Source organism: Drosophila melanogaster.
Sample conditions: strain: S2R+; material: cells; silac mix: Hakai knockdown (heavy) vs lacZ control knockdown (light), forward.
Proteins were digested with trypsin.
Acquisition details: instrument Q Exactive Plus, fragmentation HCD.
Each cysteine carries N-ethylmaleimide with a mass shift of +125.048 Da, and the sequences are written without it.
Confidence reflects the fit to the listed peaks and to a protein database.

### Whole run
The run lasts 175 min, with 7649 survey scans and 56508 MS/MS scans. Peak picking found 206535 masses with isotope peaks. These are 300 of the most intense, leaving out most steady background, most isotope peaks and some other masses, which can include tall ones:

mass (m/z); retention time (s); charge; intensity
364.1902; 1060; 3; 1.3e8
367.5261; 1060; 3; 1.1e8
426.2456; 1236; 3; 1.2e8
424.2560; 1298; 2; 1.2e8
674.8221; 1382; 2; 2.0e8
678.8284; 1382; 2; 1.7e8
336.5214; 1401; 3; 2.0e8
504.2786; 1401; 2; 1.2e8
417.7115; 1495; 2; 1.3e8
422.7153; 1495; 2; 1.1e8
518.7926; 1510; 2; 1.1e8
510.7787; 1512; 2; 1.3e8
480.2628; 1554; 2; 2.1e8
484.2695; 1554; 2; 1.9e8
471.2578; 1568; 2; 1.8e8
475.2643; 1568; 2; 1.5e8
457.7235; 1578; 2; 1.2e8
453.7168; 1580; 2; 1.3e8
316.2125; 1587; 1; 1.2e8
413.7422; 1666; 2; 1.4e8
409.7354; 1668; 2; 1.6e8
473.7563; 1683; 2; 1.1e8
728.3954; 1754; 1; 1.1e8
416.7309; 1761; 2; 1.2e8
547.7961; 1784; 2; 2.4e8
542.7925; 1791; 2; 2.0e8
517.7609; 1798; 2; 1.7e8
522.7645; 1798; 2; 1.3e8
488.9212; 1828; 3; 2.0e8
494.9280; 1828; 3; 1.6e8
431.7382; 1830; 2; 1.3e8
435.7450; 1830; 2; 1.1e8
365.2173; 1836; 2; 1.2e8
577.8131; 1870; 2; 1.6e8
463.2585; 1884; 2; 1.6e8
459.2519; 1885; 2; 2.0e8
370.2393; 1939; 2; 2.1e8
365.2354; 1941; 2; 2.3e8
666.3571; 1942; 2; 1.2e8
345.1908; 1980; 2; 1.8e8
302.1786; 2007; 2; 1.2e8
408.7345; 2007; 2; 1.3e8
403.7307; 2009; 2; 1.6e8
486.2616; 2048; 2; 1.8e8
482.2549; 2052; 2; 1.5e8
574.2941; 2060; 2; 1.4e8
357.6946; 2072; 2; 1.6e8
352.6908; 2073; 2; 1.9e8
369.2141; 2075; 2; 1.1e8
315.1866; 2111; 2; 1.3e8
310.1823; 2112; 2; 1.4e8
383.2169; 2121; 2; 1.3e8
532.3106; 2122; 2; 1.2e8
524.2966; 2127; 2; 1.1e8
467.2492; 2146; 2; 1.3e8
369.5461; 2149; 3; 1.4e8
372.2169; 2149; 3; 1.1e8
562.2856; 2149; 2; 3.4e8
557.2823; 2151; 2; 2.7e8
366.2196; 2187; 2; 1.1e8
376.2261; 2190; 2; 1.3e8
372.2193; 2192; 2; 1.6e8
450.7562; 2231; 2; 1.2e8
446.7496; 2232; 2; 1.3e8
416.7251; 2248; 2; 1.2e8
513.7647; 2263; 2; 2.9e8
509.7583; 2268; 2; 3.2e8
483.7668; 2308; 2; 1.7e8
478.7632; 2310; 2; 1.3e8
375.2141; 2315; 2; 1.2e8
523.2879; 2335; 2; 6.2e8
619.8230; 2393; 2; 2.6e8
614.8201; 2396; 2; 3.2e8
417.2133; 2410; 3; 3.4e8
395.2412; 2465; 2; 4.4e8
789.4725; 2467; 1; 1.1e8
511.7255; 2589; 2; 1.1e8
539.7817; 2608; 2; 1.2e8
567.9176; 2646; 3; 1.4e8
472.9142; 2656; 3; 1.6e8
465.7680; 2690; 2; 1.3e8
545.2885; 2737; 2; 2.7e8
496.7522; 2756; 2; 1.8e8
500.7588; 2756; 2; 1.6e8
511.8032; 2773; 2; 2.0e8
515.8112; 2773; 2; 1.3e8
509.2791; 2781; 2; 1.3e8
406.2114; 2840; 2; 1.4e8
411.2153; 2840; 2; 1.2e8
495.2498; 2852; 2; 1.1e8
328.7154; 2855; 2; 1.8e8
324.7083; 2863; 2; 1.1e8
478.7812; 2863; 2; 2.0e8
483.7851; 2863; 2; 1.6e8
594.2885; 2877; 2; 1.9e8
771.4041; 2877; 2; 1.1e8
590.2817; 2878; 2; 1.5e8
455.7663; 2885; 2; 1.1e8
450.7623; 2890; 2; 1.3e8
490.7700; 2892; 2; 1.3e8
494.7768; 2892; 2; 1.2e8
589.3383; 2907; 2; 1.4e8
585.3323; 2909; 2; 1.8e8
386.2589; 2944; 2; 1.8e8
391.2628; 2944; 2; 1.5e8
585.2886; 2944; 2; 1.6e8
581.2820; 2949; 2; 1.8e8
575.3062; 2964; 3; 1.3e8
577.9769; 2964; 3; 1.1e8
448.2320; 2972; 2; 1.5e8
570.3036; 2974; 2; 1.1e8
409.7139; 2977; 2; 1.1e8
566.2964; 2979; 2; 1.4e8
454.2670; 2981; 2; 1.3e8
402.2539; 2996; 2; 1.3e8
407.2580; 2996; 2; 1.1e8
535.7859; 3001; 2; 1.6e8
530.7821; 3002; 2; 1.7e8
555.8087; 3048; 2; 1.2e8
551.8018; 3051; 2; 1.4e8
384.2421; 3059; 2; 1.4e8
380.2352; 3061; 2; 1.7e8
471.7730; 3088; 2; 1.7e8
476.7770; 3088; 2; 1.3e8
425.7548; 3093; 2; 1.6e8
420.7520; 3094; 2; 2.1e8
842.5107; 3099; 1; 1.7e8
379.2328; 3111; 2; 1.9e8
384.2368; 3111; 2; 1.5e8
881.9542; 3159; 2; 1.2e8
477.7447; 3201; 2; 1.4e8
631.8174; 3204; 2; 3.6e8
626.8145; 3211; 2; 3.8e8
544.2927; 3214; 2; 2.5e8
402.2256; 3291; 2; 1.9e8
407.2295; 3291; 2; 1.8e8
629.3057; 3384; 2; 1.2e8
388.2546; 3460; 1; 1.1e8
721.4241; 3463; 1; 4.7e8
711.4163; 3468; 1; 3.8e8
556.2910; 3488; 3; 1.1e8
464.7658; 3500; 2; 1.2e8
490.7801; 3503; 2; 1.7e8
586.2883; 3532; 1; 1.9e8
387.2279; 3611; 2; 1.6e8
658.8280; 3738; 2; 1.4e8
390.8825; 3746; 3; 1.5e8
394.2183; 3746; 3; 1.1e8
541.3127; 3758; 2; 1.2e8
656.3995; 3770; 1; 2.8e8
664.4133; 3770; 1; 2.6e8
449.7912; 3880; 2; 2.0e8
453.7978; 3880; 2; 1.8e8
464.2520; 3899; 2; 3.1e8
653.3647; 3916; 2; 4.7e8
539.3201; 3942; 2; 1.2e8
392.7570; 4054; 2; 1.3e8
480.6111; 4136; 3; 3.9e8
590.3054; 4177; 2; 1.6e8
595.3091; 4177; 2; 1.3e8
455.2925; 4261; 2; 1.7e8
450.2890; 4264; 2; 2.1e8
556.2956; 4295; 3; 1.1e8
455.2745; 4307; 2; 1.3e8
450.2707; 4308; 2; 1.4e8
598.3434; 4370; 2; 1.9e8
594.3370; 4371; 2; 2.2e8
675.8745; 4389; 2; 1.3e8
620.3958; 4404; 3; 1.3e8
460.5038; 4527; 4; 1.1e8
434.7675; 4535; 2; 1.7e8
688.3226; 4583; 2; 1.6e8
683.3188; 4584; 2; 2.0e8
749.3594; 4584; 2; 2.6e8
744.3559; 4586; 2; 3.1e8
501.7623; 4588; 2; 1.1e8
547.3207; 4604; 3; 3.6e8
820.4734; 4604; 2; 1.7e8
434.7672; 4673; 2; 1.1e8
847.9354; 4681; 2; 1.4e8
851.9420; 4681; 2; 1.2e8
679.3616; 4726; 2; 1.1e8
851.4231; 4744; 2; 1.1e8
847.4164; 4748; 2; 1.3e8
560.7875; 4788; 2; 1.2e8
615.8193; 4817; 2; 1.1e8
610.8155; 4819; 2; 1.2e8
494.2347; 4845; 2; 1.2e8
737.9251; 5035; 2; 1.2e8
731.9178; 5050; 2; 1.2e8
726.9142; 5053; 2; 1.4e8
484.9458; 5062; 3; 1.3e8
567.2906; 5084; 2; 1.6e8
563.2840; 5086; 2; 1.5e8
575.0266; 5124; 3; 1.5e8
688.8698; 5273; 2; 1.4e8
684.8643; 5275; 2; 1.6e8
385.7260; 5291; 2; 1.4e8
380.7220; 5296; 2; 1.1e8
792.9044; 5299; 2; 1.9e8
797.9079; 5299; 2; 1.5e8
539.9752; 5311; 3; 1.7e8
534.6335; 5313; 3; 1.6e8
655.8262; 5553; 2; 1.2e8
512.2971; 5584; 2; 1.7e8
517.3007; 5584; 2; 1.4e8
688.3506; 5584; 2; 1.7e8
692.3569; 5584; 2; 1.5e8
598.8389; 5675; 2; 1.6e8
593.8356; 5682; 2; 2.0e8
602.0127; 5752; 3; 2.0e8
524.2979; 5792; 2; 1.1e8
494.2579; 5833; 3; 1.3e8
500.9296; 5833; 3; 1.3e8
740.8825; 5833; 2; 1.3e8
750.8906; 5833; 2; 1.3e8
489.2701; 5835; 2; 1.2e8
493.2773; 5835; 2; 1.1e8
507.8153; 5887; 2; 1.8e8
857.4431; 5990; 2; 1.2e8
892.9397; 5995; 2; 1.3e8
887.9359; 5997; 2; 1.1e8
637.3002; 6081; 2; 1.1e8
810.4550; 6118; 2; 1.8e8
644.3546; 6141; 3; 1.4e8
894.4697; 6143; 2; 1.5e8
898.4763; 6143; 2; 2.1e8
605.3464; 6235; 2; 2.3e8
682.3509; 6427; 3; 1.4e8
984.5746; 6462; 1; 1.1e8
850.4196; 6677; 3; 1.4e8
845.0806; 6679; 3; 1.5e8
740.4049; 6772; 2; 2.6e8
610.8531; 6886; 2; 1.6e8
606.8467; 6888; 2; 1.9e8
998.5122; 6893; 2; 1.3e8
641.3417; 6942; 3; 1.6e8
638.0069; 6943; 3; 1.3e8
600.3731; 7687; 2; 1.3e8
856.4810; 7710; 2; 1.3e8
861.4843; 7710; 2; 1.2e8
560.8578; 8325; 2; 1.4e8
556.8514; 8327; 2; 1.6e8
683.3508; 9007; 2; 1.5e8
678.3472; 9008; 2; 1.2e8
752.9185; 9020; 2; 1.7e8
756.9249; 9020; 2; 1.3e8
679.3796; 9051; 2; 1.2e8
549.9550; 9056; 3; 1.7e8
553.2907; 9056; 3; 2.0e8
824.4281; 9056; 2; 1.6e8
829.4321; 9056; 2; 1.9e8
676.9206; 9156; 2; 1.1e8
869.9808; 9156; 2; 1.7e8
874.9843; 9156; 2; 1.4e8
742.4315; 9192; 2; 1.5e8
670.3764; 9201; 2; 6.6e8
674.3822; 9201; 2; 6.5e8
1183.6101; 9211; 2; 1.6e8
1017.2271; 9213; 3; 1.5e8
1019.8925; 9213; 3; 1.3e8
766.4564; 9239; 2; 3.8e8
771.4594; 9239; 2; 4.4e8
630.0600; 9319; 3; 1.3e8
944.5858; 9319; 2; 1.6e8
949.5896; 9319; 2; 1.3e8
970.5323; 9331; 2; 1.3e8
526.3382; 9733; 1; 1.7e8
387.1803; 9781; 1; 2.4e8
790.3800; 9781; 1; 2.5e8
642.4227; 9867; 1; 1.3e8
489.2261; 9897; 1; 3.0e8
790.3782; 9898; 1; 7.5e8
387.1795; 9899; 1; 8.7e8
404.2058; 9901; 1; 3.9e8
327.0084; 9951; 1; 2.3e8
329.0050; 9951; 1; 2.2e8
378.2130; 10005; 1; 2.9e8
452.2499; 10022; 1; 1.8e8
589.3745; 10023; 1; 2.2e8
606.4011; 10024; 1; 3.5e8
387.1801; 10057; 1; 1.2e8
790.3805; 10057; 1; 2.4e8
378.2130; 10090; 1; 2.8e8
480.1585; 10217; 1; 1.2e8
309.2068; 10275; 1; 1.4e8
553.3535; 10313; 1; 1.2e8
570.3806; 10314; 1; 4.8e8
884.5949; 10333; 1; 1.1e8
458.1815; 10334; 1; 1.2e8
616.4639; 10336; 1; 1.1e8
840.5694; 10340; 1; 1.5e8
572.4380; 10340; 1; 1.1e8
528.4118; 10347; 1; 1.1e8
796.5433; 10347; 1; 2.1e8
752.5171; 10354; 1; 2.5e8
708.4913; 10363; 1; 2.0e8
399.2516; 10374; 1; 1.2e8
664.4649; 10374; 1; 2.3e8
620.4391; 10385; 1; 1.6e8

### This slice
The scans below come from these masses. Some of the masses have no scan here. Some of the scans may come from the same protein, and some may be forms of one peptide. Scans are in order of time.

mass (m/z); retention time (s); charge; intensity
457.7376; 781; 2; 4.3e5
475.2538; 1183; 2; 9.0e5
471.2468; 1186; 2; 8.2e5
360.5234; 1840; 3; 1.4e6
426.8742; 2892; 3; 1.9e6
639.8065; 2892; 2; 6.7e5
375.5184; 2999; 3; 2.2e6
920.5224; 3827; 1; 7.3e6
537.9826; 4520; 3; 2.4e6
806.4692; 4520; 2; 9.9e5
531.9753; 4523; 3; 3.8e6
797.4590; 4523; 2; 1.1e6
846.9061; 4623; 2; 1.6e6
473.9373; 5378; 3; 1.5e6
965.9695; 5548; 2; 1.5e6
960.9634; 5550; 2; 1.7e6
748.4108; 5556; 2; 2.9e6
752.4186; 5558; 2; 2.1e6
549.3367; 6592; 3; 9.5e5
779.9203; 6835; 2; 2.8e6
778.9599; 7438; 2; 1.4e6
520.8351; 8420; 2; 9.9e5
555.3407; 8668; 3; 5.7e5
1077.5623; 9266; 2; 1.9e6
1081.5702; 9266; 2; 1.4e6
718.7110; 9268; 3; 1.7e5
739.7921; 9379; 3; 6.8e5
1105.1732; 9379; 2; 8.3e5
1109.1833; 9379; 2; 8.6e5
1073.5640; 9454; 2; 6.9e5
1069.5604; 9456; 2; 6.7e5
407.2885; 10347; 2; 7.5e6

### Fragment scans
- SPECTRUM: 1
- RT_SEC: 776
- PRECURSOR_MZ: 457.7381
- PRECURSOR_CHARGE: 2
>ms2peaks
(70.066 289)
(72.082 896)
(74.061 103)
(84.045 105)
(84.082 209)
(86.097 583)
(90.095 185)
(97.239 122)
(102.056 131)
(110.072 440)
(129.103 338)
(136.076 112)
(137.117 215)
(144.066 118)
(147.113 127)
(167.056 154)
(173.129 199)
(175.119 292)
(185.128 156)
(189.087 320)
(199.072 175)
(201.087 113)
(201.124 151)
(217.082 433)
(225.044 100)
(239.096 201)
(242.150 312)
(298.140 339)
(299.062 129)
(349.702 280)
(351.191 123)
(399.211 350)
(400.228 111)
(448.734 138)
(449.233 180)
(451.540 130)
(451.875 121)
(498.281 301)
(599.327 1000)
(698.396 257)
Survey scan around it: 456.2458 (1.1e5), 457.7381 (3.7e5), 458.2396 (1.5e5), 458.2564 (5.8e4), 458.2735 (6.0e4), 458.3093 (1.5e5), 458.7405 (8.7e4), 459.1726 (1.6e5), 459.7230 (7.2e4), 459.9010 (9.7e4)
Top hit: DTVTVSHR
Est. probability: 0.99
Protein: General transcription factor IIH subunit 1 (Tfb1, Q960E8)
Marked peaks: 72.082 [imm(V)], 74.061 [imm(T)], 110.072 [imm(H)], 173.129 [TV-28 internal], 175.119 [y1], 189.087 [a2], 199.072 [b2-18], 201.124 [TV internal], 217.082 [b2], 298.140 [b3-18], 349.702 [y6^2], 399.211 [y3], 400.228 [y7^2], 448.734 [p-18^2], 498.281 [y4], 599.327 [y5], 698.396 [y6]

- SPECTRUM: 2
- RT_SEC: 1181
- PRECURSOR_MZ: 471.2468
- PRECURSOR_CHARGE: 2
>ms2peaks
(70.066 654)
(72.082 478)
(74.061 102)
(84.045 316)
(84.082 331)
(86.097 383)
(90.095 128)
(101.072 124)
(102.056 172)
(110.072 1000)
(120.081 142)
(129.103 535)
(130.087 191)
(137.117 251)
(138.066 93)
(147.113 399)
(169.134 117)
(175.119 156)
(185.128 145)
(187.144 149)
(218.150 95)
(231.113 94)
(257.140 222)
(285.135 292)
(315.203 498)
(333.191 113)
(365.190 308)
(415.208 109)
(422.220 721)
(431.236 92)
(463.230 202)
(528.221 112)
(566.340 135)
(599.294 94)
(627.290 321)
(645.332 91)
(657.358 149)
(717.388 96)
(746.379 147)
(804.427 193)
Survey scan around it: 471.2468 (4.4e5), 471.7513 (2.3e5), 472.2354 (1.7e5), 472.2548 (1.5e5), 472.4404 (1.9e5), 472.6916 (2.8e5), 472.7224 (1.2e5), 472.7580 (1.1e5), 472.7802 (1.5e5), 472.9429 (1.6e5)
Top hit: HFENVPAK
Est. probability: 0.99
Protein: General transcription factor IIH subunit 1 (Tfb1, Q960E8)
Marked peaks: 70.066 [imm(P)], 72.082 [imm(V)], 84.045 [imm(E-18)], 84.082 [imm(K-17)], 102.056 [imm(E)], 110.072 [imm(H)], 120.081 [imm(F)], 129.103 [y1-18], 130.087 [y1-17], 147.113 [y1], 218.150 [y2], 257.140 [a2], 285.135 [b2], 315.203 [y3], 528.221 [b4], 599.294 [a5], 627.290 [b5], 657.358 [y6], 804.427 [y7]

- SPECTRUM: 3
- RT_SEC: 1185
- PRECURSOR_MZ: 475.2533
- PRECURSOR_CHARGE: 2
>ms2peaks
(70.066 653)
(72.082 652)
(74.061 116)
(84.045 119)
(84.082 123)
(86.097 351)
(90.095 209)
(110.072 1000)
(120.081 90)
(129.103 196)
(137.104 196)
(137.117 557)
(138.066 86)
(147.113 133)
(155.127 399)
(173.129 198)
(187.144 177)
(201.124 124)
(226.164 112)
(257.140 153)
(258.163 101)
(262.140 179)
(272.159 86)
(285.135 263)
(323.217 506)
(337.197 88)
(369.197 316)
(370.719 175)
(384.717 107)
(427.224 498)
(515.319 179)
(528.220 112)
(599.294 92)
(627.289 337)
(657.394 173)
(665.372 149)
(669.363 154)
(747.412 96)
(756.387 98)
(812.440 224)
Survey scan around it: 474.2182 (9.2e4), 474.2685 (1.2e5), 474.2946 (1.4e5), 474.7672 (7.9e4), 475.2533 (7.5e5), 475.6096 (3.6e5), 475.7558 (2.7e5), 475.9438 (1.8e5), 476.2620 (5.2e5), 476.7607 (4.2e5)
Compared with scan 2, this peptide measures about 8.01 Da heavier. Shared peaks include scan 2's b2, b4 and b5. Shifted by that mass: scan 2's y1 to 155.127, y2 to 226.164, y3 to 323.217, y6 to 665.372, y7 to 812.440.
Top hit: HFENVPAK(+8)
Est. probability: 0.99
Protein: General transcription factor IIH subunit 1 (Tfb1, Q960E8)
Marked peaks: 70.066 [imm(P)], 72.082 [imm(V)], 84.045 [imm(E-18)], 110.072 [imm(H)], 120.081 [imm(F)], 137.117 [y1-18], 155.127 [y1], 226.164 [y2], 257.140 [a2], 285.135 [b2], 323.217 [y3], 528.220 [b4], 599.294 [a5], 627.289 [b5], 665.372 [y6], 812.440 [y7]

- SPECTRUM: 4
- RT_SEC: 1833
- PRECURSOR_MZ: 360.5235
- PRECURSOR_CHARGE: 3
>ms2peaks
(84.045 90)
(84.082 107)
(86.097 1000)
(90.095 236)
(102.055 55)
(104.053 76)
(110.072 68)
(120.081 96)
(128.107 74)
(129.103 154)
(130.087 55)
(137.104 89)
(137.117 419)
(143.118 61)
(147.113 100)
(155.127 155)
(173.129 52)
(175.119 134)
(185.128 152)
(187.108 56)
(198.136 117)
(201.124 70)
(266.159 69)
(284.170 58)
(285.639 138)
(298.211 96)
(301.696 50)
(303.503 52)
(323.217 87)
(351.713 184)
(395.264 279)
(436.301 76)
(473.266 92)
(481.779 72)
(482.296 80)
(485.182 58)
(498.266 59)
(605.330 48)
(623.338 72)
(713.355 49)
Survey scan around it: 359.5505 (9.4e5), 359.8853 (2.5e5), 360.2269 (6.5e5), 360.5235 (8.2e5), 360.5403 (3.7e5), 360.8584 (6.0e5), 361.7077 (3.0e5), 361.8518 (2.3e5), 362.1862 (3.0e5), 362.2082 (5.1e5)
Top hit: AM(ox)HELSPLR(+10)
Est. probability: 0.98
Protein: General transcription factor IIH subunit 1 (Tfb1, Q960E8)
Marked peaks: 84.045 [imm(E-18)], 86.097 [imm(L/I)], 102.055 [imm(E)], 104.053 [imm(M)], 110.072 [imm(H)], 185.128 [y1], 198.136 [y3^2], 298.211 [y2], 395.264 [y3], 482.296 [y4], 485.182 [b4]

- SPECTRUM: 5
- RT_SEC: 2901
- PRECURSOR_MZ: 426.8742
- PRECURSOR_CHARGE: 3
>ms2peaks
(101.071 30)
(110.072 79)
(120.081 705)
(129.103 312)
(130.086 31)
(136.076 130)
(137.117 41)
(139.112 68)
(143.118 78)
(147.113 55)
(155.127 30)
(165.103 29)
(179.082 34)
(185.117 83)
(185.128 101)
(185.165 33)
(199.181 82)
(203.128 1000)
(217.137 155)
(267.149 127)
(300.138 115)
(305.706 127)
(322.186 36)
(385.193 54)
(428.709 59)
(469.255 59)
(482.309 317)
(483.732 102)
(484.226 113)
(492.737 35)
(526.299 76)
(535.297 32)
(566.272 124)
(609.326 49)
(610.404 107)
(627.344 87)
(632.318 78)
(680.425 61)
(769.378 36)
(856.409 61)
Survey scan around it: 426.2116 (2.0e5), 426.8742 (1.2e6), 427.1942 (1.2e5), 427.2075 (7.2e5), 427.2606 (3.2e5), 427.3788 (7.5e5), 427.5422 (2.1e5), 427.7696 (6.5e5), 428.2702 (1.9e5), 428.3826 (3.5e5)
Top hit: FFQSHYFHR(+10)
Est. probability: 0.99
Protein: General transcription factor IIH subunit 1 (Tfb1, Q960E8)
Marked peaks: 101.071 [imm(Q)], 110.072 [imm(H)], 120.081 [imm(F)], 136.076 [imm(Y)], 185.128 [y1], 267.149 [a2], 322.186 [y2], 385.193 [y5^2], 428.709 [y6^2], 469.255 [y3], 483.732 [y7-18^2], 484.226 [y7-17^2], 492.737 [y7^2], 566.272 [y8^2], 632.318 [y4], 769.378 [y5], 856.409 [y6]

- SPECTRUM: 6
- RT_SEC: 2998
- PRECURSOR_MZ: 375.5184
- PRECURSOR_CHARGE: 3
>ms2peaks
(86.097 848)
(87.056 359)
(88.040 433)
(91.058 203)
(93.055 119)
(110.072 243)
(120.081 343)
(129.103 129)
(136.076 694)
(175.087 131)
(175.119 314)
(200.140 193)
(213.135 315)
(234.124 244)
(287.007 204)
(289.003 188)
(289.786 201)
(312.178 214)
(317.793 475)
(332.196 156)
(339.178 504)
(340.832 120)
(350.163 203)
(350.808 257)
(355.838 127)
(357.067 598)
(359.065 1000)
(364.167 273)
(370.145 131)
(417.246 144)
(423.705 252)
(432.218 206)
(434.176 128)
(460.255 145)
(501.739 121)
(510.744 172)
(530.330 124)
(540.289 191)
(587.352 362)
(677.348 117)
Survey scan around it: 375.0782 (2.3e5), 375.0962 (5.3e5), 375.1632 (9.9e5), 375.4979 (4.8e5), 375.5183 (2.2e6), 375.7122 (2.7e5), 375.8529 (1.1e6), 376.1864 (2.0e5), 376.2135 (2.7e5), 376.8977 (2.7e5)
Top hit: NFWHDIHR
Est. probability: 0.99
Protein: carboxylesterase (gas, Q8IGQ2)
Marked peaks: 86.097 [imm(L/I)], 87.056 [a1], 88.040 [imm(D)], 110.072 [imm(H)], 120.081 [imm(F)], 175.119 [y1], 213.135 [y3^2], 234.124 [a2], 312.178 [y2], 339.178 [y5^2], 423.705 [y6-17^2], 432.218 [y6^2], 540.289 [y4], 677.348 [y5]

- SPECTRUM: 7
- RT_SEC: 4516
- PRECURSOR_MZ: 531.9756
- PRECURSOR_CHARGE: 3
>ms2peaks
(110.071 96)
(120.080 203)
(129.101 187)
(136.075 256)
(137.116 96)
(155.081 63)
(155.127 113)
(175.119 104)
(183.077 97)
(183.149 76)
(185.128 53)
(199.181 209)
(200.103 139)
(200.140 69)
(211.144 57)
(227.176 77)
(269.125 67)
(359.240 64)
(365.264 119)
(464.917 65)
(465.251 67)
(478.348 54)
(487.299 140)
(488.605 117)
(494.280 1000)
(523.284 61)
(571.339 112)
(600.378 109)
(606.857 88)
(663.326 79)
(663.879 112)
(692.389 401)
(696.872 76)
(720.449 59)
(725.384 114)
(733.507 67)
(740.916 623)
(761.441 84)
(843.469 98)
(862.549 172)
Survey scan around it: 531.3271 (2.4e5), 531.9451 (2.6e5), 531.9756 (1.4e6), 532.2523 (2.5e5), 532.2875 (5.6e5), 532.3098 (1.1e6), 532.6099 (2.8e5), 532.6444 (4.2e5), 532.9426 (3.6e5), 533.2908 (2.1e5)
Top hit: IPGNAGLKDQIQALR
Est. probability: 0.99
Protein: carboxylesterase (gas, Q8IGQ2)
Marked peaks: 175.119 [y1], 183.149 [a2], 211.144 [b2], 269.125 [PGN internal], 359.240 [y3], 487.299 [y4], 494.280 [y14^3], 571.339 [y10^2], 600.378 [y5], 606.857 [y11^2], 663.879 [y12^2], 692.389 [y13^2], 740.916 [y14^2], 843.469 [y7]

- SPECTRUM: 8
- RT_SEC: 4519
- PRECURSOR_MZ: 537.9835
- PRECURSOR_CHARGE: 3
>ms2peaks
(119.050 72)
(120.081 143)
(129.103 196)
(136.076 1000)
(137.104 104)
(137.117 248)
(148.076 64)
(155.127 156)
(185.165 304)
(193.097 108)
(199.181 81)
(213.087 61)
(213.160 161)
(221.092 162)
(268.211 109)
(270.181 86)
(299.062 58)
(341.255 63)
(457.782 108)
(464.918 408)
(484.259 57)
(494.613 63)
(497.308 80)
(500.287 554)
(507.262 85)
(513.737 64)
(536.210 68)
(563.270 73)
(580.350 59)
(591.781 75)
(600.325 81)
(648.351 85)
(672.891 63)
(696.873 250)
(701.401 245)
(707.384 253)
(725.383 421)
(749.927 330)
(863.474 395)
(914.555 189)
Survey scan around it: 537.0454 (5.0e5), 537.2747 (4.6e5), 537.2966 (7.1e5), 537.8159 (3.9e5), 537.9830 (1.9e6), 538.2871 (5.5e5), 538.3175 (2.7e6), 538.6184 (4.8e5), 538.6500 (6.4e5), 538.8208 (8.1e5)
Relative to scan 7, the neutral mass is about 18.02 Da heavier. Shifted by that mass, divided by the ion's charge: scan 7's y10^2 to 580.350, y12^2 to 672.891, y13^2 to 701.401, y14^2 to 749.927, y14^3 to 500.287.
Top hit: IPGNAGLK(+8)DQIQALR(+10)
Est. probability: 0.75
Not ruled out: anything else (0.25)
Protein: carboxylesterase (gas, Q8IGQ2), if the peptide is right
Marked peaks: 497.308 [y4], 500.287 [y14^3], 580.350 [y10^2], 672.891 [y12^2], 701.401 [y13^2], 749.927 [y14^2]

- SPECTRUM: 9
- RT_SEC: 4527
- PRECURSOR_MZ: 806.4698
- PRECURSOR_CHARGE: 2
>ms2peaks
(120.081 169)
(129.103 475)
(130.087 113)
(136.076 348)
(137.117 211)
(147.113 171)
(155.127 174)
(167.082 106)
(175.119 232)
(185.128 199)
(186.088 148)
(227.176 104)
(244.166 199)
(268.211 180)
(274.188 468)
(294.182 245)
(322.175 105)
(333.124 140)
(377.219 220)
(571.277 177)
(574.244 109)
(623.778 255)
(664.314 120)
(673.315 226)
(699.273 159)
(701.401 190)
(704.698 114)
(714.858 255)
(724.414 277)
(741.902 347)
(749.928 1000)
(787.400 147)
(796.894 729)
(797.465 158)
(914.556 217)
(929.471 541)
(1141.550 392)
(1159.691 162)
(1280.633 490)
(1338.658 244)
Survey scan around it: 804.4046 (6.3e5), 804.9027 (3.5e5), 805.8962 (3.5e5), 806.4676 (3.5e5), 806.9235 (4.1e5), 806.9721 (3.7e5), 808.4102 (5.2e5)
Top hit: IPGNAGLK(+8)DQIQALR(+10)
Est. probability: 0.60
Not ruled out: anything else (0.40)
Protein: carboxylesterase (gas, Q8IGQ2), if the peptide is right
Marked peaks: 185.128 [y1], 701.401 [y13^2], 749.928 [y14^2], 797.465 [p-18^2], 1159.691 [y10]

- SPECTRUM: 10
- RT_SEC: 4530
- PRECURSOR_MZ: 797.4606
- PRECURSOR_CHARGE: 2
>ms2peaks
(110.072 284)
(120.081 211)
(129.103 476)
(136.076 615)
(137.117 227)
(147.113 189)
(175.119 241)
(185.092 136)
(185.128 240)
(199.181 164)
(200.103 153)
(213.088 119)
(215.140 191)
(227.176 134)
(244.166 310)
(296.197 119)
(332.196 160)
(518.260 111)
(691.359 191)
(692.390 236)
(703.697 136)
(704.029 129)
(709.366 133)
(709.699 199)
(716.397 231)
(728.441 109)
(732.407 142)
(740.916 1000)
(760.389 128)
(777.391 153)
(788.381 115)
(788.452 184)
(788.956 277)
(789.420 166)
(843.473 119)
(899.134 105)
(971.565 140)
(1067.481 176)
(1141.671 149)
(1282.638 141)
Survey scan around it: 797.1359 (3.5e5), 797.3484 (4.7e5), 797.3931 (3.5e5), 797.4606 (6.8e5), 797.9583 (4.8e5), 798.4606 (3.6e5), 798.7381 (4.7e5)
The same neutral mass as scan 7, at another charge and at about the same time. Recurring here: scan 7's y1, y7, y13^2 and y14^2.
Top hit: IPGNAGLKDQIQALR
Est. probability: 0.99
Protein: carboxylesterase (gas, Q8IGQ2)
Marked peaks: 175.119 [y1], 692.390 [y13^2], 728.441 [y6], 732.407 [y14-17^2], 740.916 [y14^2], 788.452 [p-18^2], 788.956 [p-18^2 M+1], 843.473 [y7], 971.565 [y8], 1141.671 [y10]

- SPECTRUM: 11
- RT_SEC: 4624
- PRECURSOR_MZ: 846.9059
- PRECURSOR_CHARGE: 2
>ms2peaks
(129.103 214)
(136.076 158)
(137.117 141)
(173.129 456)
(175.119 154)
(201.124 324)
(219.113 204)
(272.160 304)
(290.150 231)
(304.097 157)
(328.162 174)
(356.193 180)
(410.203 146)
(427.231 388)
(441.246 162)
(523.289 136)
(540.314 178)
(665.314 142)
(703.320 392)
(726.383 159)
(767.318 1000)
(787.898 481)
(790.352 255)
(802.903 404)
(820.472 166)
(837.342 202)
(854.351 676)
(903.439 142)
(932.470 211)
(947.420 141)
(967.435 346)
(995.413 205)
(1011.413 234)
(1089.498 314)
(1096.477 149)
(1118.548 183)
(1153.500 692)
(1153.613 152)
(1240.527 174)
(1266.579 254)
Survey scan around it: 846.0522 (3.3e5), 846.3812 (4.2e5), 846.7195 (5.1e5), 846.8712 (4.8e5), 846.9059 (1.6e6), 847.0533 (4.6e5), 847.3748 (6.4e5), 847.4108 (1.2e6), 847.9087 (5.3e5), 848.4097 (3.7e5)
Top hit: AAVNALGELSPGGSM(ox)M(ox)R
Est. probability: 0.98
Protein: General transcription factor IIH subunit 1 (Tfb1, Q960E8)
Marked peaks: 173.129 [LS-28 internal], 175.119 [y1], 201.124 [LS internal], 356.193 [b4], 410.203 [b5-17], 427.231 [b5], 523.289 [b6-17], 540.314 [b6], 703.320 [y7-64], 726.383 [b8], 767.318 [y7], 790.352 [y8-64], 854.351 [y8], 903.439 [y9-64], 967.435 [y9], 1089.498 [y11-64], 1096.477 [y10], 1153.500 [y11], 1266.579 [y12]

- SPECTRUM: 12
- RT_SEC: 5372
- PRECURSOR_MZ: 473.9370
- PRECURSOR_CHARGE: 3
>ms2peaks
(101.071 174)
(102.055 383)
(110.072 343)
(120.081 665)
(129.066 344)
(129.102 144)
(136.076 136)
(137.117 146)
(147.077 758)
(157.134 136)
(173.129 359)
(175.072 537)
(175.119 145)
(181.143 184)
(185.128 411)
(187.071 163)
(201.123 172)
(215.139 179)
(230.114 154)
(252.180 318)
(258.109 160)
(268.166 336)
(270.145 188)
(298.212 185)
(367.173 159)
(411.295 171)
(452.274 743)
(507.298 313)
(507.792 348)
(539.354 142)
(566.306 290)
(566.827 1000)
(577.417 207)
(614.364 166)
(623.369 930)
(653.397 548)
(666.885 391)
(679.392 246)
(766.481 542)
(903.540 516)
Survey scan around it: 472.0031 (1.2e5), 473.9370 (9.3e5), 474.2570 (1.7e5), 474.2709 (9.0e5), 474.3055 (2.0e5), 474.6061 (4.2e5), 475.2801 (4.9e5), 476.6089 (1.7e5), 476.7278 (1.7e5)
Top hit: SSLTQHLNQLLR(+10)
Est. probability: 0.99
Protein: General transcription factor IIH subunit 1 (Tfb1, Q960E8)
Marked peaks: 101.071 [imm(Q)], 110.072 [imm(H)], 147.077 [a2], 173.129 [SL-28 internal], 175.072 [b2], 185.128 [y1], 201.123 [SL internal], 215.139 [LT internal], 230.114 [TQ internal], 270.145 [b3-18], 298.212 [y2], 367.173 [TQH internal], 411.295 [y3], 452.274 [y7^2], 507.792 [y8-17^2], 539.354 [y4], 566.827 [y9^2], 614.364 [y10-18^2], 623.369 [y10^2], 653.397 [y5], 666.885 [y11^2], 766.481 [y6], 903.540 [y7]

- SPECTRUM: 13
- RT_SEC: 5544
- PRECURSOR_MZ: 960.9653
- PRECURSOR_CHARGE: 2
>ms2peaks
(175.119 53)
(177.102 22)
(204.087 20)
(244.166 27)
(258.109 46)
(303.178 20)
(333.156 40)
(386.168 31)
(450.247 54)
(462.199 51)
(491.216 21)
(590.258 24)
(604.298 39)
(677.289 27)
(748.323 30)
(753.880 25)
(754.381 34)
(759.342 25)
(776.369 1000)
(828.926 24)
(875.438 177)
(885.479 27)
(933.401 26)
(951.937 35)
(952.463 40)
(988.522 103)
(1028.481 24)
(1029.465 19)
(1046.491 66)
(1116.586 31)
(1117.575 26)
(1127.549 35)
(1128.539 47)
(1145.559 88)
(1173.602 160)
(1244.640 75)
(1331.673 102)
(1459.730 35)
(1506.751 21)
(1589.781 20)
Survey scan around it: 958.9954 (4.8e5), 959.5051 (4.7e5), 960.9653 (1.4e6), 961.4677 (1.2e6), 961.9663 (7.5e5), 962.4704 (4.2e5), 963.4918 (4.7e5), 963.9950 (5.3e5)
Top hit: GFQEQSAGQLVPNDFQR
Est. probability: 0.99
Protein: General transcription factor IIH subunit 1 (Tfb1, Q960E8)
Marked peaks: 175.119 [y1], 177.102 [a2], 258.109 [QE internal], 303.178 [y2], 333.156 [b3], 386.168 [QEQ internal], 450.247 [y3], 462.199 [b4], 590.258 [b5], 677.289 [b6], 748.323 [b7], 759.342 [y6-17], 776.369 [y6], 875.438 [y7], 933.401 [b9], 988.522 [y8], 1028.481 [b10-18], 1029.465 [b10-17], 1046.491 [b10], 1116.586 [y9], 1127.549 [b11-18], 1128.539 [b11-17], 1145.559 [b11], 1173.602 [y10], 1244.640 [y11], 1331.673 [y12], 1459.730 [y13]

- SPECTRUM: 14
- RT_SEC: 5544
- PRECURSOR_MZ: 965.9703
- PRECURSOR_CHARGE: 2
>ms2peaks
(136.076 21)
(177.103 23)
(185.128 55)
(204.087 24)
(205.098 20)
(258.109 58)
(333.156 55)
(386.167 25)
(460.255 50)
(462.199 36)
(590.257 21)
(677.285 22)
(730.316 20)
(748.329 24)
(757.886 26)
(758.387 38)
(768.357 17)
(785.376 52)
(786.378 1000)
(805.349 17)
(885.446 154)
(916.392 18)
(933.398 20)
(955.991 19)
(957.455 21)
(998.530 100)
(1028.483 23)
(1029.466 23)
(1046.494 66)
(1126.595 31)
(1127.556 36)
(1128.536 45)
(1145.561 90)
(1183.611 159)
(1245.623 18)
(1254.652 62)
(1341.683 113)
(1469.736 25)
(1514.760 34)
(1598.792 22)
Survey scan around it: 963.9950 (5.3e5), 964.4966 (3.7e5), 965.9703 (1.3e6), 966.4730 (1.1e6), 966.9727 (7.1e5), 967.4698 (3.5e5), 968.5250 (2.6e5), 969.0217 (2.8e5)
Relative to scan 13, this peptide measures about 10.01 Da heavier. Recurring here: scan 13's b3, b4, b5, b6, b7, b9, b10 and b11. Shifted by that mass: scan 13's y1 to 185.128, y3 to 460.255, y6 to 786.378, y7 to 885.446, y8 to 998.530.
Top hit: GFQEQSAGQLVPNDFQR(+10)
Est. probability: 0.99
Protein: General transcription factor IIH subunit 1 (Tfb1, Q960E8)
Marked peaks: 177.103 [a2], 185.128 [y1], 205.098 [b2], 258.109 [QE internal], 333.156 [b3], 386.167 [QEQ internal], 460.255 [y3], 462.199 [b4], 590.257 [b5], 677.285 [b6], 730.316 [b7-18], 748.329 [b7], 786.378 [y6], 805.349 [b8], 885.446 [y7], 933.398 [b9], 957.455 [p-17^2], 998.530 [y8], 1028.483 [b10-18], 1029.466 [b10-17], 1046.494 [b10], 1126.595 [y9], 1127.556 [b11-18], 1128.536 [b11-17], 1145.561 [b11], 1183.611 [y10], 1254.652 [y11], 1341.683 [y12], 1469.736 [y13], 1598.792 [y14]

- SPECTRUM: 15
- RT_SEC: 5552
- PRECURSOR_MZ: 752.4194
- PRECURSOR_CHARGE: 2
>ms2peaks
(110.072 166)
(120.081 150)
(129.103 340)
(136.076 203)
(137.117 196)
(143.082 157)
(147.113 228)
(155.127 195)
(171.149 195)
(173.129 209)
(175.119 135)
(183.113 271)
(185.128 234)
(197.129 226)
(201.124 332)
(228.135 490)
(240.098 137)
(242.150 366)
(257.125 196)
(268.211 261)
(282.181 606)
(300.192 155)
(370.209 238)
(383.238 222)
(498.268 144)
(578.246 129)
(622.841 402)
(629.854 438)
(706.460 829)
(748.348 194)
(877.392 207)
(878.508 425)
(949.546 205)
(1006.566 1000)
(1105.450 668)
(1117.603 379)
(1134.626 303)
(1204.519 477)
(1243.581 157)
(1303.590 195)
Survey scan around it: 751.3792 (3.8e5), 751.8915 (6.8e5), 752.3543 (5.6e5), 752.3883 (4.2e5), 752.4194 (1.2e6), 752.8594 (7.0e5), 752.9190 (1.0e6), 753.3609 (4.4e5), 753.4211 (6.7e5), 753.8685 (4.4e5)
Top hit: AAVQQGAGDPLLDLK(+8)
Est. probability: 0.99
Protein: General transcription factor IIH subunit 1 (Tfb1, Q960E8)
Marked peaks: 137.117 [y1-18], 143.082 [b2], 155.127 [y1], 228.135 [VQ internal], 242.150 [b3], 257.125 [QQ internal], 268.211 [y2], 370.209 [b4], 383.238 [y3], 498.268 [b5], 622.841 [y12-18^2], 706.460 [y6], 878.508 [y8], 949.546 [y9], 1006.566 [y10], 1117.603 [y11-17], 1134.626 [y11]

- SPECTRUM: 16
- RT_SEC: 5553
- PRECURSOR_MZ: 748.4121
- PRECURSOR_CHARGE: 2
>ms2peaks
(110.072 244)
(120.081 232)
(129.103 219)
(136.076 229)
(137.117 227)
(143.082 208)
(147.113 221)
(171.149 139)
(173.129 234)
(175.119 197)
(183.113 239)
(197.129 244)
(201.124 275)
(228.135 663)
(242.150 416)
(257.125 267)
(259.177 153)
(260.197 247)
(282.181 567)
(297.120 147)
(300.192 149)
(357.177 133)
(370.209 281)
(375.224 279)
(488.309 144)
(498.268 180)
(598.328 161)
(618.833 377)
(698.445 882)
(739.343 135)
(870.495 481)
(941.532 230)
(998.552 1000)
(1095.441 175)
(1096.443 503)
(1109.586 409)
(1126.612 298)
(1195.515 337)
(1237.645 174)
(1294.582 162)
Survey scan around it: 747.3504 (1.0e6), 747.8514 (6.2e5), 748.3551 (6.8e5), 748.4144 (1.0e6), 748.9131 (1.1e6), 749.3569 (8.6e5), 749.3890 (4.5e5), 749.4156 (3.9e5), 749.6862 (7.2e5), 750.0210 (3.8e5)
Against scan 15, this peptide measures about 8.01 Da lighter. The peaks in common include that scan's b2, b3, b4 and b5. Shifted by that mass: that scan's y1 to 147.113, y2 to 260.197, y3 to 375.224, y6 to 698.445, y8 to 870.495.
Top hit: AAVQQGAGDPLLDLK
Est. probability: 0.99
Protein: General transcription factor IIH subunit 1 (Tfb1, Q960E8)
Marked peaks: 129.103 [y1-18], 143.082 [b2], 147.113 [y1], 228.135 [VQ internal], 242.150 [b3], 257.125 [QQ internal], 260.197 [y2], 370.209 [b4], 375.224 [y3], 488.309 [y4], 498.268 [b5], 618.833 [y12-18^2], 698.445 [y6], 870.495 [y8], 941.532 [y9], 998.552 [y10], 1109.586 [y11-17], 1126.612 [y11], 1237.645 [y12-17]

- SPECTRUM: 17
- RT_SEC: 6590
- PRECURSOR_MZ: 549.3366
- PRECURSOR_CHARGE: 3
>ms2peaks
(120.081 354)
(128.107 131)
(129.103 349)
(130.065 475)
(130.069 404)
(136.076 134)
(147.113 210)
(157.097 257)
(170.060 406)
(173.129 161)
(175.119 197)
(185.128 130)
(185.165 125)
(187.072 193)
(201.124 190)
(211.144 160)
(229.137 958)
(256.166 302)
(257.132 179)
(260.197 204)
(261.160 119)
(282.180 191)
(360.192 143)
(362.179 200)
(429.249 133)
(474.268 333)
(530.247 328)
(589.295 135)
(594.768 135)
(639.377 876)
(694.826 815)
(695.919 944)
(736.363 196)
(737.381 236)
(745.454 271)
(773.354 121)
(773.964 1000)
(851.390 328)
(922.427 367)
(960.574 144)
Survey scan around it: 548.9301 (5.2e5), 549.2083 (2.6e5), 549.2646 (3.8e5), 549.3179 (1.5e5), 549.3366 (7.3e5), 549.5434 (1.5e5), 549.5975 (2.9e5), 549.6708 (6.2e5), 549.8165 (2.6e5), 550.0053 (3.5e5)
Top hit: VGVLGFLSLKDKELK
Est. probability: 0.99
Protein: carboxylesterase (gas, Q8IGQ2)
Marked peaks: 120.081 [imm(F)], 129.103 [a2], 147.113 [y1], 157.097 [b2], 256.166 [b3], 260.197 [y2], 639.377 [y11^2], 695.919 [y12^2], 745.454 [y13^2], 773.964 [y14^2], 960.574 [y8]

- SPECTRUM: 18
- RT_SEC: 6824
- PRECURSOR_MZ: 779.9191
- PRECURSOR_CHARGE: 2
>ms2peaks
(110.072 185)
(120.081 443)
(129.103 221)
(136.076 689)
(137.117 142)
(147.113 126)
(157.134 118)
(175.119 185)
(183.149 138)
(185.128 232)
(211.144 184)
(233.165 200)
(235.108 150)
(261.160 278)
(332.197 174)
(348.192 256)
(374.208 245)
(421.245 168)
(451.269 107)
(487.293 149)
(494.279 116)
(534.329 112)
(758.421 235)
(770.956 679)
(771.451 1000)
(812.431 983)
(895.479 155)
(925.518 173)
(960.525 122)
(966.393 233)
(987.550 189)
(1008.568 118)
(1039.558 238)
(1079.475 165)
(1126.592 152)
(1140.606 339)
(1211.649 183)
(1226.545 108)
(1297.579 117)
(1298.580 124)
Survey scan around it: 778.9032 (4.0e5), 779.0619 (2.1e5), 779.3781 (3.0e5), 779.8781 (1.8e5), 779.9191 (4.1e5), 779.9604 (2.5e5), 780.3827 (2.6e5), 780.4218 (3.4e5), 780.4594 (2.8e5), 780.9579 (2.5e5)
Top hit: LAYATNLPTYLYR
Est. probability: 0.99
Protein: carboxylesterase (gas, Q8IGQ2)
Marked peaks: 136.076 [imm(Y)], 157.134 [a2], 175.119 [y1], 185.128 [b2], 348.192 [b3], 451.269 [y3], 812.431 [y6], 925.518 [y7], 1039.558 [y8], 1140.606 [y9], 1211.649 [y10]

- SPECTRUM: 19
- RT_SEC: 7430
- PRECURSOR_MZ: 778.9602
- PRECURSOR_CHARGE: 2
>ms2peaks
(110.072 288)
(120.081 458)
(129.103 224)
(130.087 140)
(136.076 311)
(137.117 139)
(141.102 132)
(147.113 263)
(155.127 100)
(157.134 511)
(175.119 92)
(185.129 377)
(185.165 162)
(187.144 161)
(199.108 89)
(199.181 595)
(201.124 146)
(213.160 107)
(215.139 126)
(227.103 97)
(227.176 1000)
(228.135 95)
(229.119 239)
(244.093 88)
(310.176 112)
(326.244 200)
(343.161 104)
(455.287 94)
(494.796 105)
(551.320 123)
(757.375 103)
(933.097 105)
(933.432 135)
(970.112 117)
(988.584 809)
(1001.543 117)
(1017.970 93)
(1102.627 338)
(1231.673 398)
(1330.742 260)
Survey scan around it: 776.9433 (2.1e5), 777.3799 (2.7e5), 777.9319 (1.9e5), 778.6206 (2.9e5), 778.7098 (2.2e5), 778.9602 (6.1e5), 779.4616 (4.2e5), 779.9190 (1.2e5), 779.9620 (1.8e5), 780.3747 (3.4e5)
Top hit: ILVENPNLLQLYK
Est. probability: 0.99
Protein: General transcription factor IIH subunit 1 (Tfb1, Q960E8)
Marked peaks: 129.103 [y1-18], 130.087 [y1-17], 136.076 [imm(Y)], 147.113 [y1], 185.165 [LV-28 internal], 199.181 [a2], 201.124 [VE-28 internal], 213.160 [LV internal], 227.176 [b2], 228.135 [NL internal], 229.119 [VE internal], 244.093 [EN internal], 310.176 [y2], 326.244 [b3], 343.161 [VEN internal], 455.287 [b4], 494.796 [y8^2], 551.320 [y4], 988.584 [y8], 1102.627 [y9], 1231.673 [y10], 1330.742 [y11]

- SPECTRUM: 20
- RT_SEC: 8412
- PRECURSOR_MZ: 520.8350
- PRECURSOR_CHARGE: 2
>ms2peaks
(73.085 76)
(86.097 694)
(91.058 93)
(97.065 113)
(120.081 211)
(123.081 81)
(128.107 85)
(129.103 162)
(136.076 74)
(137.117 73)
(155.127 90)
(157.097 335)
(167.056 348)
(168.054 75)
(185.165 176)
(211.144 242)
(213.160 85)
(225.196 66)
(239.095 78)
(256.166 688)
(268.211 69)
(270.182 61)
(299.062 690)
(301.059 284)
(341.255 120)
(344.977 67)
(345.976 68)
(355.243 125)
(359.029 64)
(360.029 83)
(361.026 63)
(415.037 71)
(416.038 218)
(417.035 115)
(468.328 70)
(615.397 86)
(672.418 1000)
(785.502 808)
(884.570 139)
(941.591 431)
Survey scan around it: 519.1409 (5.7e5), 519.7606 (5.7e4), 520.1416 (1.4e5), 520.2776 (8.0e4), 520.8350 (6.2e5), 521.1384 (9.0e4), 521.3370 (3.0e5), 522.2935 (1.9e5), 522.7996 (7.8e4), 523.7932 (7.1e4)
Relative to scan 17, this peptide measures about 605.33 Da lighter. The peaks in common include scan 17's b2 and b3. Moved by the same mass: that scan's y8 to 355.243 (y3 here).
Top hit: VGVLGFLSLK(+8)
Est. probability: 0.99
Protein: carboxylesterase (gas, Q8IGQ2)
Marked peaks: 86.097 [imm(L/I)], 120.081 [imm(F)], 129.103 [a2], 137.117 [y1-18], 155.127 [y1], 157.097 [b2], 185.165 [VL-28 internal], 213.160 [VL internal], 256.166 [b3], 268.211 [y2], 270.182 [GVL internal], 355.243 [y3], 468.328 [y4], 615.397 [y5], 672.418 [y6], 785.502 [y7], 884.570 [y8], 941.591 [y9]

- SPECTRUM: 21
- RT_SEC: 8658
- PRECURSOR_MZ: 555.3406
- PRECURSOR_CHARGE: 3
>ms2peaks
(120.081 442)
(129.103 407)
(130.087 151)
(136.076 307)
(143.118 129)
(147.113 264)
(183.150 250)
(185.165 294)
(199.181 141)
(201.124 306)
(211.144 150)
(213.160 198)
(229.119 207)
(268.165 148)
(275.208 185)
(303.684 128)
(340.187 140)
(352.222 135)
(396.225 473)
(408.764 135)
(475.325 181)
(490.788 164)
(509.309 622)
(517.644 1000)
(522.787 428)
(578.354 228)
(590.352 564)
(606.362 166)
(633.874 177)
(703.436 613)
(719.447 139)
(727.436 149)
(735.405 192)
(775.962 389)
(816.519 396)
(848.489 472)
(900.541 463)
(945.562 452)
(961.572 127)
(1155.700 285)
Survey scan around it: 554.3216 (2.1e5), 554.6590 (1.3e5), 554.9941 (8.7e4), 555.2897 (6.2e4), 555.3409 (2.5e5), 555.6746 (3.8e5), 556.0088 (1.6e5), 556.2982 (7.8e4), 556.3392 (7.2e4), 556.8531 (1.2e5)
Top hit: LPGIQPLEILDSIKK
Est. probability: 0.99
Protein: E1 ubiquitin-activating enzyme (Uba1, Q8T0L3)
Marked peaks: 129.103 [y1-18], 130.087 [y1-17], 147.113 [y1], 183.150 [a2], 201.124 [SI internal], 211.144 [b2], 229.119 [LD internal], 268.165 [b3], 275.208 [y2], 340.187 [PLE internal], 352.222 [y6^2], 396.225 [PGIQ internal], 408.764 [y7^2], 475.325 [y4], 509.309 [b5], 517.644 [y14^3], 578.354 [y10^2], 590.352 [y5], 606.362 [b6], 633.874 [y11-17^2], 703.436 [y6], 719.447 [b7], 727.436 [y13^2], 775.962 [y14^2], 816.519 [y7], 848.489 [b8], 945.562 [y8], 961.572 [b9], 1155.700 [y10]

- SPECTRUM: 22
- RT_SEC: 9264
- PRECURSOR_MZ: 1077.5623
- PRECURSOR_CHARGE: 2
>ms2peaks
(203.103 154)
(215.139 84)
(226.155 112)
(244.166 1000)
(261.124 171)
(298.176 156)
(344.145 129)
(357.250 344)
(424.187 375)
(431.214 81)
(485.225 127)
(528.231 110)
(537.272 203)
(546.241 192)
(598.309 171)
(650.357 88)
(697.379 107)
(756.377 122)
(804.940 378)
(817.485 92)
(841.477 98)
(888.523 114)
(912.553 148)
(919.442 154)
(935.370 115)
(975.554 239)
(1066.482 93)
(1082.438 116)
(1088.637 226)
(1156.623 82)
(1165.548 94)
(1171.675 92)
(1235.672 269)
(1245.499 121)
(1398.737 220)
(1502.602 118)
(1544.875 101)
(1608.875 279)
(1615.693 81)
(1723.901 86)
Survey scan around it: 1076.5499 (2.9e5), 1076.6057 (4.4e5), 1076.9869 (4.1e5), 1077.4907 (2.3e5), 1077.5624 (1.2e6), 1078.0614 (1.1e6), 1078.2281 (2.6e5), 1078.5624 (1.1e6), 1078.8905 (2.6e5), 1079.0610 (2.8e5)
Top hit: TTLDDPLYM(ox)LSAFEAIIPK
Est. probability: 0.99
Protein: carboxylesterase (gas, Q8IGQ2)
Marked peaks: 203.103 [b2], 215.139 [TL internal], 226.155 [y2-18], 244.166 [y2], 298.176 [b3-18], 344.145 [LDD internal], 357.250 [y3], 424.187 [LYM(ox) internal], 431.214 [b4], 528.231 [b5-18], 537.272 [LYM(ox)L internal], 546.241 [b5], 756.377 [b7], 804.940 [y14^2], 817.485 [y7], 888.523 [y8], 919.442 [b8], 975.554 [y9], 1066.482 [b9], 1088.637 [y10], 1171.675 [y11-64], 1235.672 [y11], 1398.737 [y12], 1544.875 [y14-64], 1608.875 [y14], 1723.901 [y15]

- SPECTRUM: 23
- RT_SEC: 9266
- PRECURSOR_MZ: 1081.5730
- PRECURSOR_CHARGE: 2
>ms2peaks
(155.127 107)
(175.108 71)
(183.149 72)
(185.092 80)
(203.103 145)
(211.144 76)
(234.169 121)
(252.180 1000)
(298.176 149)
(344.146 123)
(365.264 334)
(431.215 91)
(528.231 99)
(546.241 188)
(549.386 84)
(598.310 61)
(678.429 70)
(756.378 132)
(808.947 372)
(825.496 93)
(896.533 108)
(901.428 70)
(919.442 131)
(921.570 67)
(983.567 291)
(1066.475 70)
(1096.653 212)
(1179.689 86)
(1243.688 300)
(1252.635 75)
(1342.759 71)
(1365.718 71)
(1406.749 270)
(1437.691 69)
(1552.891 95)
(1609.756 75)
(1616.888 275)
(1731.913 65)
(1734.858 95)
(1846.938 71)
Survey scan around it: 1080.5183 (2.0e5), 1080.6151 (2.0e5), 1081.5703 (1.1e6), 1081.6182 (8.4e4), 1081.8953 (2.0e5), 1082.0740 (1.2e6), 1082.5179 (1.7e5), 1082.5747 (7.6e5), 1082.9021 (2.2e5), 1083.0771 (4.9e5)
Against scan 22, this peptide measures about 8.02 Da heavier. Recurring here: scan 22's b2, b4, b5, b7, b8 and b9. Moved by the same mass: that scan's y2 to 252.180, y3 to 365.264, y7 to 825.496, y8 to 896.533, y9 to 983.567.
Top hit: TTLDDPLYM(ox)LSAFEAIIPK(+8)
Est. probability: 0.90
Protein: carboxylesterase (gas, Q8IGQ2)
Marked peaks: 155.127 [y1], 175.108 [a2], 183.149 [PL-28 internal], 185.092 [b2-18], 203.103 [b2], 211.144 [PL internal], 234.169 [y2-18], 252.180 [y2], 298.176 [b3-18], 344.146 [LDD internal], 365.264 [y3], 431.215 [b4], 528.231 [b5-18], 546.241 [b5], 549.386 [y5], 678.429 [y6], 756.378 [b7], 808.947 [y14^2], 825.496 [y7], 896.533 [y8], 901.428 [b8-18], 919.442 [b8], 983.567 [y9], 1066.475 [b9], 1096.653 [y10], 1179.689 [y11-64], 1243.688 [y11], 1342.759 [y12-64], 1406.749 [y12], 1552.891 [y14-64], 1616.888 [y14], 1731.913 [y15], 1846.938 [y16]

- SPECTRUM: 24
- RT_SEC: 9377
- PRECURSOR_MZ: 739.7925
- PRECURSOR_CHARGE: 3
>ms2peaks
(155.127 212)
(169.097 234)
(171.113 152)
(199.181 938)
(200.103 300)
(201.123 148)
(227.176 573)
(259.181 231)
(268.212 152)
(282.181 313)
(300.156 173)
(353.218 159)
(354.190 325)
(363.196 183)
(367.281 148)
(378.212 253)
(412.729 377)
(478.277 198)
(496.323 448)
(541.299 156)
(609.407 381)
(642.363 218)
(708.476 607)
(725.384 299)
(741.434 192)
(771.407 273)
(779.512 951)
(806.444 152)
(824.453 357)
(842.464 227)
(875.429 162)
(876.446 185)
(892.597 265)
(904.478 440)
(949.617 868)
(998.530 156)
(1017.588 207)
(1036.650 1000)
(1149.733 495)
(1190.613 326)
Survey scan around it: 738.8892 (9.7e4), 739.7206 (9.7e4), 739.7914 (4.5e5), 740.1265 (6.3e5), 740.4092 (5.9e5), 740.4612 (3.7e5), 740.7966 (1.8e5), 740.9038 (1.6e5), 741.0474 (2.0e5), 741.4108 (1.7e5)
Top hit: IIPAIATTTSVLSGLAVLEVIK(+8)
Est. probability: 0.99
Protein: E1 ubiquitin-activating enzyme (Uba1, Q8T0L3)
Marked peaks: 155.127 [y1], 169.097 [PA internal], 171.113 [GL internal], 199.181 [a2], 201.123 [LS internal], 227.176 [b2], 268.212 [y2], 282.181 [IPA internal], 353.218 [PAIA internal], 367.281 [y3], 496.323 [y4], 609.407 [y5], 708.476 [y6], 779.512 [y7], 892.597 [y8], 949.617 [y9], 1036.650 [y10], 1149.733 [y11]

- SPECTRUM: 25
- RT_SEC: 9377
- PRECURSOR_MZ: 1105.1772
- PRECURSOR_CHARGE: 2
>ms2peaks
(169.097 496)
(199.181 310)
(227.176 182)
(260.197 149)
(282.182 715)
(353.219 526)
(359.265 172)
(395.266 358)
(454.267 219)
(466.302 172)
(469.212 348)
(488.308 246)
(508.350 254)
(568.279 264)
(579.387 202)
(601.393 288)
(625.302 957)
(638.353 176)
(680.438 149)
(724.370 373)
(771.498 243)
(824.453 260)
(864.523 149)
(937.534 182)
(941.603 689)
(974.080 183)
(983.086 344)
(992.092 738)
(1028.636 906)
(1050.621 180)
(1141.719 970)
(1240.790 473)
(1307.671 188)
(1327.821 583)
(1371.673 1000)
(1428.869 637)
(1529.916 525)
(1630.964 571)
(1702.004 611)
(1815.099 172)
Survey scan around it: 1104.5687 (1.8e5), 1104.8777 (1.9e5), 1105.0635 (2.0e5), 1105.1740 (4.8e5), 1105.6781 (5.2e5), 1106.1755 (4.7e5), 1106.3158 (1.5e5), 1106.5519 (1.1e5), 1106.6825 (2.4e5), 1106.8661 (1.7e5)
Relative to scan 24, this peptide measures about 8.02 Da lighter. Shared peaks include scan 24's b2. Shifted by that mass: scan 24's y2 to 260.197, y3 to 359.265, y4 to 488.308, y5 to 601.393, y7 to 771.498.
Top hit: IIPAIATTTSVLSGLAVLEVIK
Est. probability: 0.99
Protein: E1 ubiquitin-activating enzyme (Uba1, Q8T0L3)
Marked peaks: 169.097 [PA internal], 199.181 [a2], 227.176 [b2], 260.197 [y2], 282.182 [IPA internal], 353.219 [PAIA internal], 359.265 [y3], 395.266 [b4], 454.267 [PAIAT internal], 488.308 [y4], 508.350 [b5], 579.387 [b6], 601.393 [y5], 680.438 [b7], 771.498 [y7], 864.523 [b9-18], 941.603 [y9], 983.086 [y20-18^2], 992.092 [y20^2], 1028.636 [y10], 1050.621 [b11-18], 1141.719 [y11], 1240.790 [y12], 1327.821 [y13], 1428.869 [y14], 1529.916 [y15], 1630.964 [y16], 1702.004 [y17], 1815.099 [y18]

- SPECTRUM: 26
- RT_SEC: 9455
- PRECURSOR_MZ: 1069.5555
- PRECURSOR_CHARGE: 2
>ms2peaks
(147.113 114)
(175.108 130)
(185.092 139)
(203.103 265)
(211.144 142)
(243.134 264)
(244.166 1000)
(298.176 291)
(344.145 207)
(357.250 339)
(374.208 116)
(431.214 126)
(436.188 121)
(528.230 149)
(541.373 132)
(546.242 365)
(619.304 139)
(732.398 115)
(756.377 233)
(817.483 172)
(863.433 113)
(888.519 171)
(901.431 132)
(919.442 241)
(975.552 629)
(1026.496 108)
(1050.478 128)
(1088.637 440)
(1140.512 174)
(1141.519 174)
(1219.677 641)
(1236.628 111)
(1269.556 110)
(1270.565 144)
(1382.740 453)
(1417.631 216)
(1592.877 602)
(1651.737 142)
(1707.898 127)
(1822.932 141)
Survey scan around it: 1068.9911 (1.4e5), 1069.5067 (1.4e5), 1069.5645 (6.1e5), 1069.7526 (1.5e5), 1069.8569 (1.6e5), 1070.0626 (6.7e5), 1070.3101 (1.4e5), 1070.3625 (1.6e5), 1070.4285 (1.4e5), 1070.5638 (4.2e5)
Compared with scan 22, this peptide measures about 16.01 Da lighter. The peaks in common include that scan's b7, b8, y2, y3, y7, y8, y9 and y10. Shifted by that mass: that scan's b9 to 1050.478, y11 to 1219.677, y12 to 1382.740, y14 to 1592.877, y15 to 1707.898.
Top hit: TTLDDPLYMLSAFEAIIPK
Est. probability: 0.90
Protein: carboxylesterase (gas, Q8IGQ2)
Marked peaks: 147.113 [y1], 175.108 [a2], 185.092 [b2-18], 203.103 [b2], 211.144 [PL internal], 244.166 [y2], 298.176 [b3-18], 344.145 [LDD internal], 357.250 [y3], 374.208 [PLY internal], 431.214 [b4], 528.230 [b5-18], 541.373 [y5], 546.242 [b5], 756.377 [b7], 817.483 [y7], 888.519 [y8], 901.431 [b8-18], 919.442 [b8], 975.552 [y9], 1050.478 [b9], 1088.637 [y10], 1219.677 [y11], 1382.740 [y12], 1592.877 [y14], 1707.898 [y15], 1822.932 [y16]

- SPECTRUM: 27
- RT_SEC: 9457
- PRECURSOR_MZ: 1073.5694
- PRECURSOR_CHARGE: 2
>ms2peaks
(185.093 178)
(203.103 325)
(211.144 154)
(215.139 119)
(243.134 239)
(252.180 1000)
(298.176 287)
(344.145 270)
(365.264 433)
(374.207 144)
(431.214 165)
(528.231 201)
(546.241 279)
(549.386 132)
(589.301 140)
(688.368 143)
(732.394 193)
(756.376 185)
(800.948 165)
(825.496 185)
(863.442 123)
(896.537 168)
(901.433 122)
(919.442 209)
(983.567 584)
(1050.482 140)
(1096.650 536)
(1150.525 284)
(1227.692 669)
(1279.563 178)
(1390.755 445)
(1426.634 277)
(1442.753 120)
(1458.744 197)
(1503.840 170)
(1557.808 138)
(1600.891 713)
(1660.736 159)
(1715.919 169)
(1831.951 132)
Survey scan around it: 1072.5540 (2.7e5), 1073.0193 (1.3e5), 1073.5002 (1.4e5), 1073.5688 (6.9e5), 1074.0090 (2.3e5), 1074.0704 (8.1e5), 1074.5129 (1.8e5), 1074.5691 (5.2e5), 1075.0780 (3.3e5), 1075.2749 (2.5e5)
Against scan 26, this peptide measures about 8.03 Da heavier. The peaks in common include scan 26's b2, b4, b5, b7, b8 and b9. Moved by the same mass: that scan's y7 to 825.496, y8 to 896.537, y9 to 983.567, y10 to 1096.650, y11 to 1227.692.
Top hit: TTLDDPLYMLSAFEAIIPK(+8)
Est. probability: 0.99
Protein: carboxylesterase (gas, Q8IGQ2)
Marked peaks: 185.093 [b2-18], 203.103 [b2], 211.144 [PL internal], 215.139 [TL internal], 252.180 [y2], 298.176 [b3-18], 344.145 [LDD internal], 365.264 [y3], 374.207 [PLY internal], 431.214 [b4], 528.231 [b5-18], 546.241 [b5], 549.386 [y5], 756.376 [b7], 800.948 [y14^2], 825.496 [y7], 896.537 [y8], 901.433 [b8-18], 919.442 [b8], 983.567 [y9], 1050.482 [b9], 1096.650 [y10], 1227.692 [y11], 1390.755 [y12], 1503.840 [y13], 1600.891 [y14], 1715.919 [y15]

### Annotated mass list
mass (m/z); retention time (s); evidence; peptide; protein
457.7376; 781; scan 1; DTVTVSHR; Tfb1
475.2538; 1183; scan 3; HFENVPAK(+8); Tfb1
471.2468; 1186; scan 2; HFENVPAK; Tfb1
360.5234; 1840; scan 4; AM(ox)HELSPLR(+10); Tfb1
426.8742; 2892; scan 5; FFQSHYFHR(+10); Tfb1
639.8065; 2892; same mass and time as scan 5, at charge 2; FFQSHYFHR(+10); Tfb1
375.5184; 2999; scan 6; NFWHDIHR; gas
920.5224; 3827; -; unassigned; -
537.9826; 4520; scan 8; IPGNAGLK(+8)DQIQALR(+10) (uncertain); gas, if the peptide is right
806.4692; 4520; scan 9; IPGNAGLK(+8)DQIQALR(+10) (uncertain); gas, if the peptide is right
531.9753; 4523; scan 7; IPGNAGLKDQIQALR; gas
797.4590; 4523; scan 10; IPGNAGLKDQIQALR; gas
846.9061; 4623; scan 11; AAVNALGELSPGGSM(ox)M(ox)R; Tfb1
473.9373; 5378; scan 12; SSLTQHLNQLLR(+10); Tfb1
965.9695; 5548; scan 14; GFQEQSAGQLVPNDFQR(+10); Tfb1
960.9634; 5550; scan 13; GFQEQSAGQLVPNDFQR; Tfb1
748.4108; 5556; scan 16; AAVQQGAGDPLLDLK; Tfb1
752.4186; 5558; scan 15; AAVQQGAGDPLLDLK(+8); Tfb1
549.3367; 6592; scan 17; VGVLGFLSLKDKELK; gas
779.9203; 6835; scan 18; LAYATNLPTYLYR; gas
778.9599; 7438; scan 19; ILVENPNLLQLYK; Tfb1
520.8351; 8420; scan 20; VGVLGFLSLK(+8); gas
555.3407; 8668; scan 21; LPGIQPLEILDSIKK; Uba1
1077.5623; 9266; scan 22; TTLDDPLYM(ox)LSAFEAIIPK; gas
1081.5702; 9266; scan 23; TTLDDPLYM(ox)LSAFEAIIPK(+8); gas
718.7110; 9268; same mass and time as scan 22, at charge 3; TTLDDPLYM(ox)LSAFEAIIPK; gas
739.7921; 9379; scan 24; IIPAIATTTSVLSGLAVLEVIK(+8); Uba1
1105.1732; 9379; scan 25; IIPAIATTTSVLSGLAVLEVIK; Uba1
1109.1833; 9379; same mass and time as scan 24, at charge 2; IIPAIATTTSVLSGLAVLEVIK(+8); Uba1
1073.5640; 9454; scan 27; TTLDDPLYMLSAFEAIIPK(+8); gas
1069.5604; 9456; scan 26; TTLDDPLYMLSAFEAIIPK; gas
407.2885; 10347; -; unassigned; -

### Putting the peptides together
- Scans 1, 2, 3, 4, 5, 11, 12, 13, 14, 15, 16 and 19: 9 peptides of General transcription factor IIH subunit 1 (Tfb1, Q960E8). These scans cover residues 39-46, 120-132, 207-214, 224-232, 256-270, 461-494 and 547-567 of its 585 residues.
- Scans 6, 7, 10, 17, 18, 20, 22, 23, 26 and 27: 6 peptides of carboxylesterase (gas, Q8IGQ2). These scans cover residues 168-197, 360-378, 422-429 and 435-447 of its 566 residues. Scans 8 and 9 may belong here too.
- Scans 21, 24 and 25: 2 peptides of E1 ubiquitin-activating enzyme (Uba1, Q8T0L3). These scans cover residues 814-828 and 1029-1050 of its 1191 residues.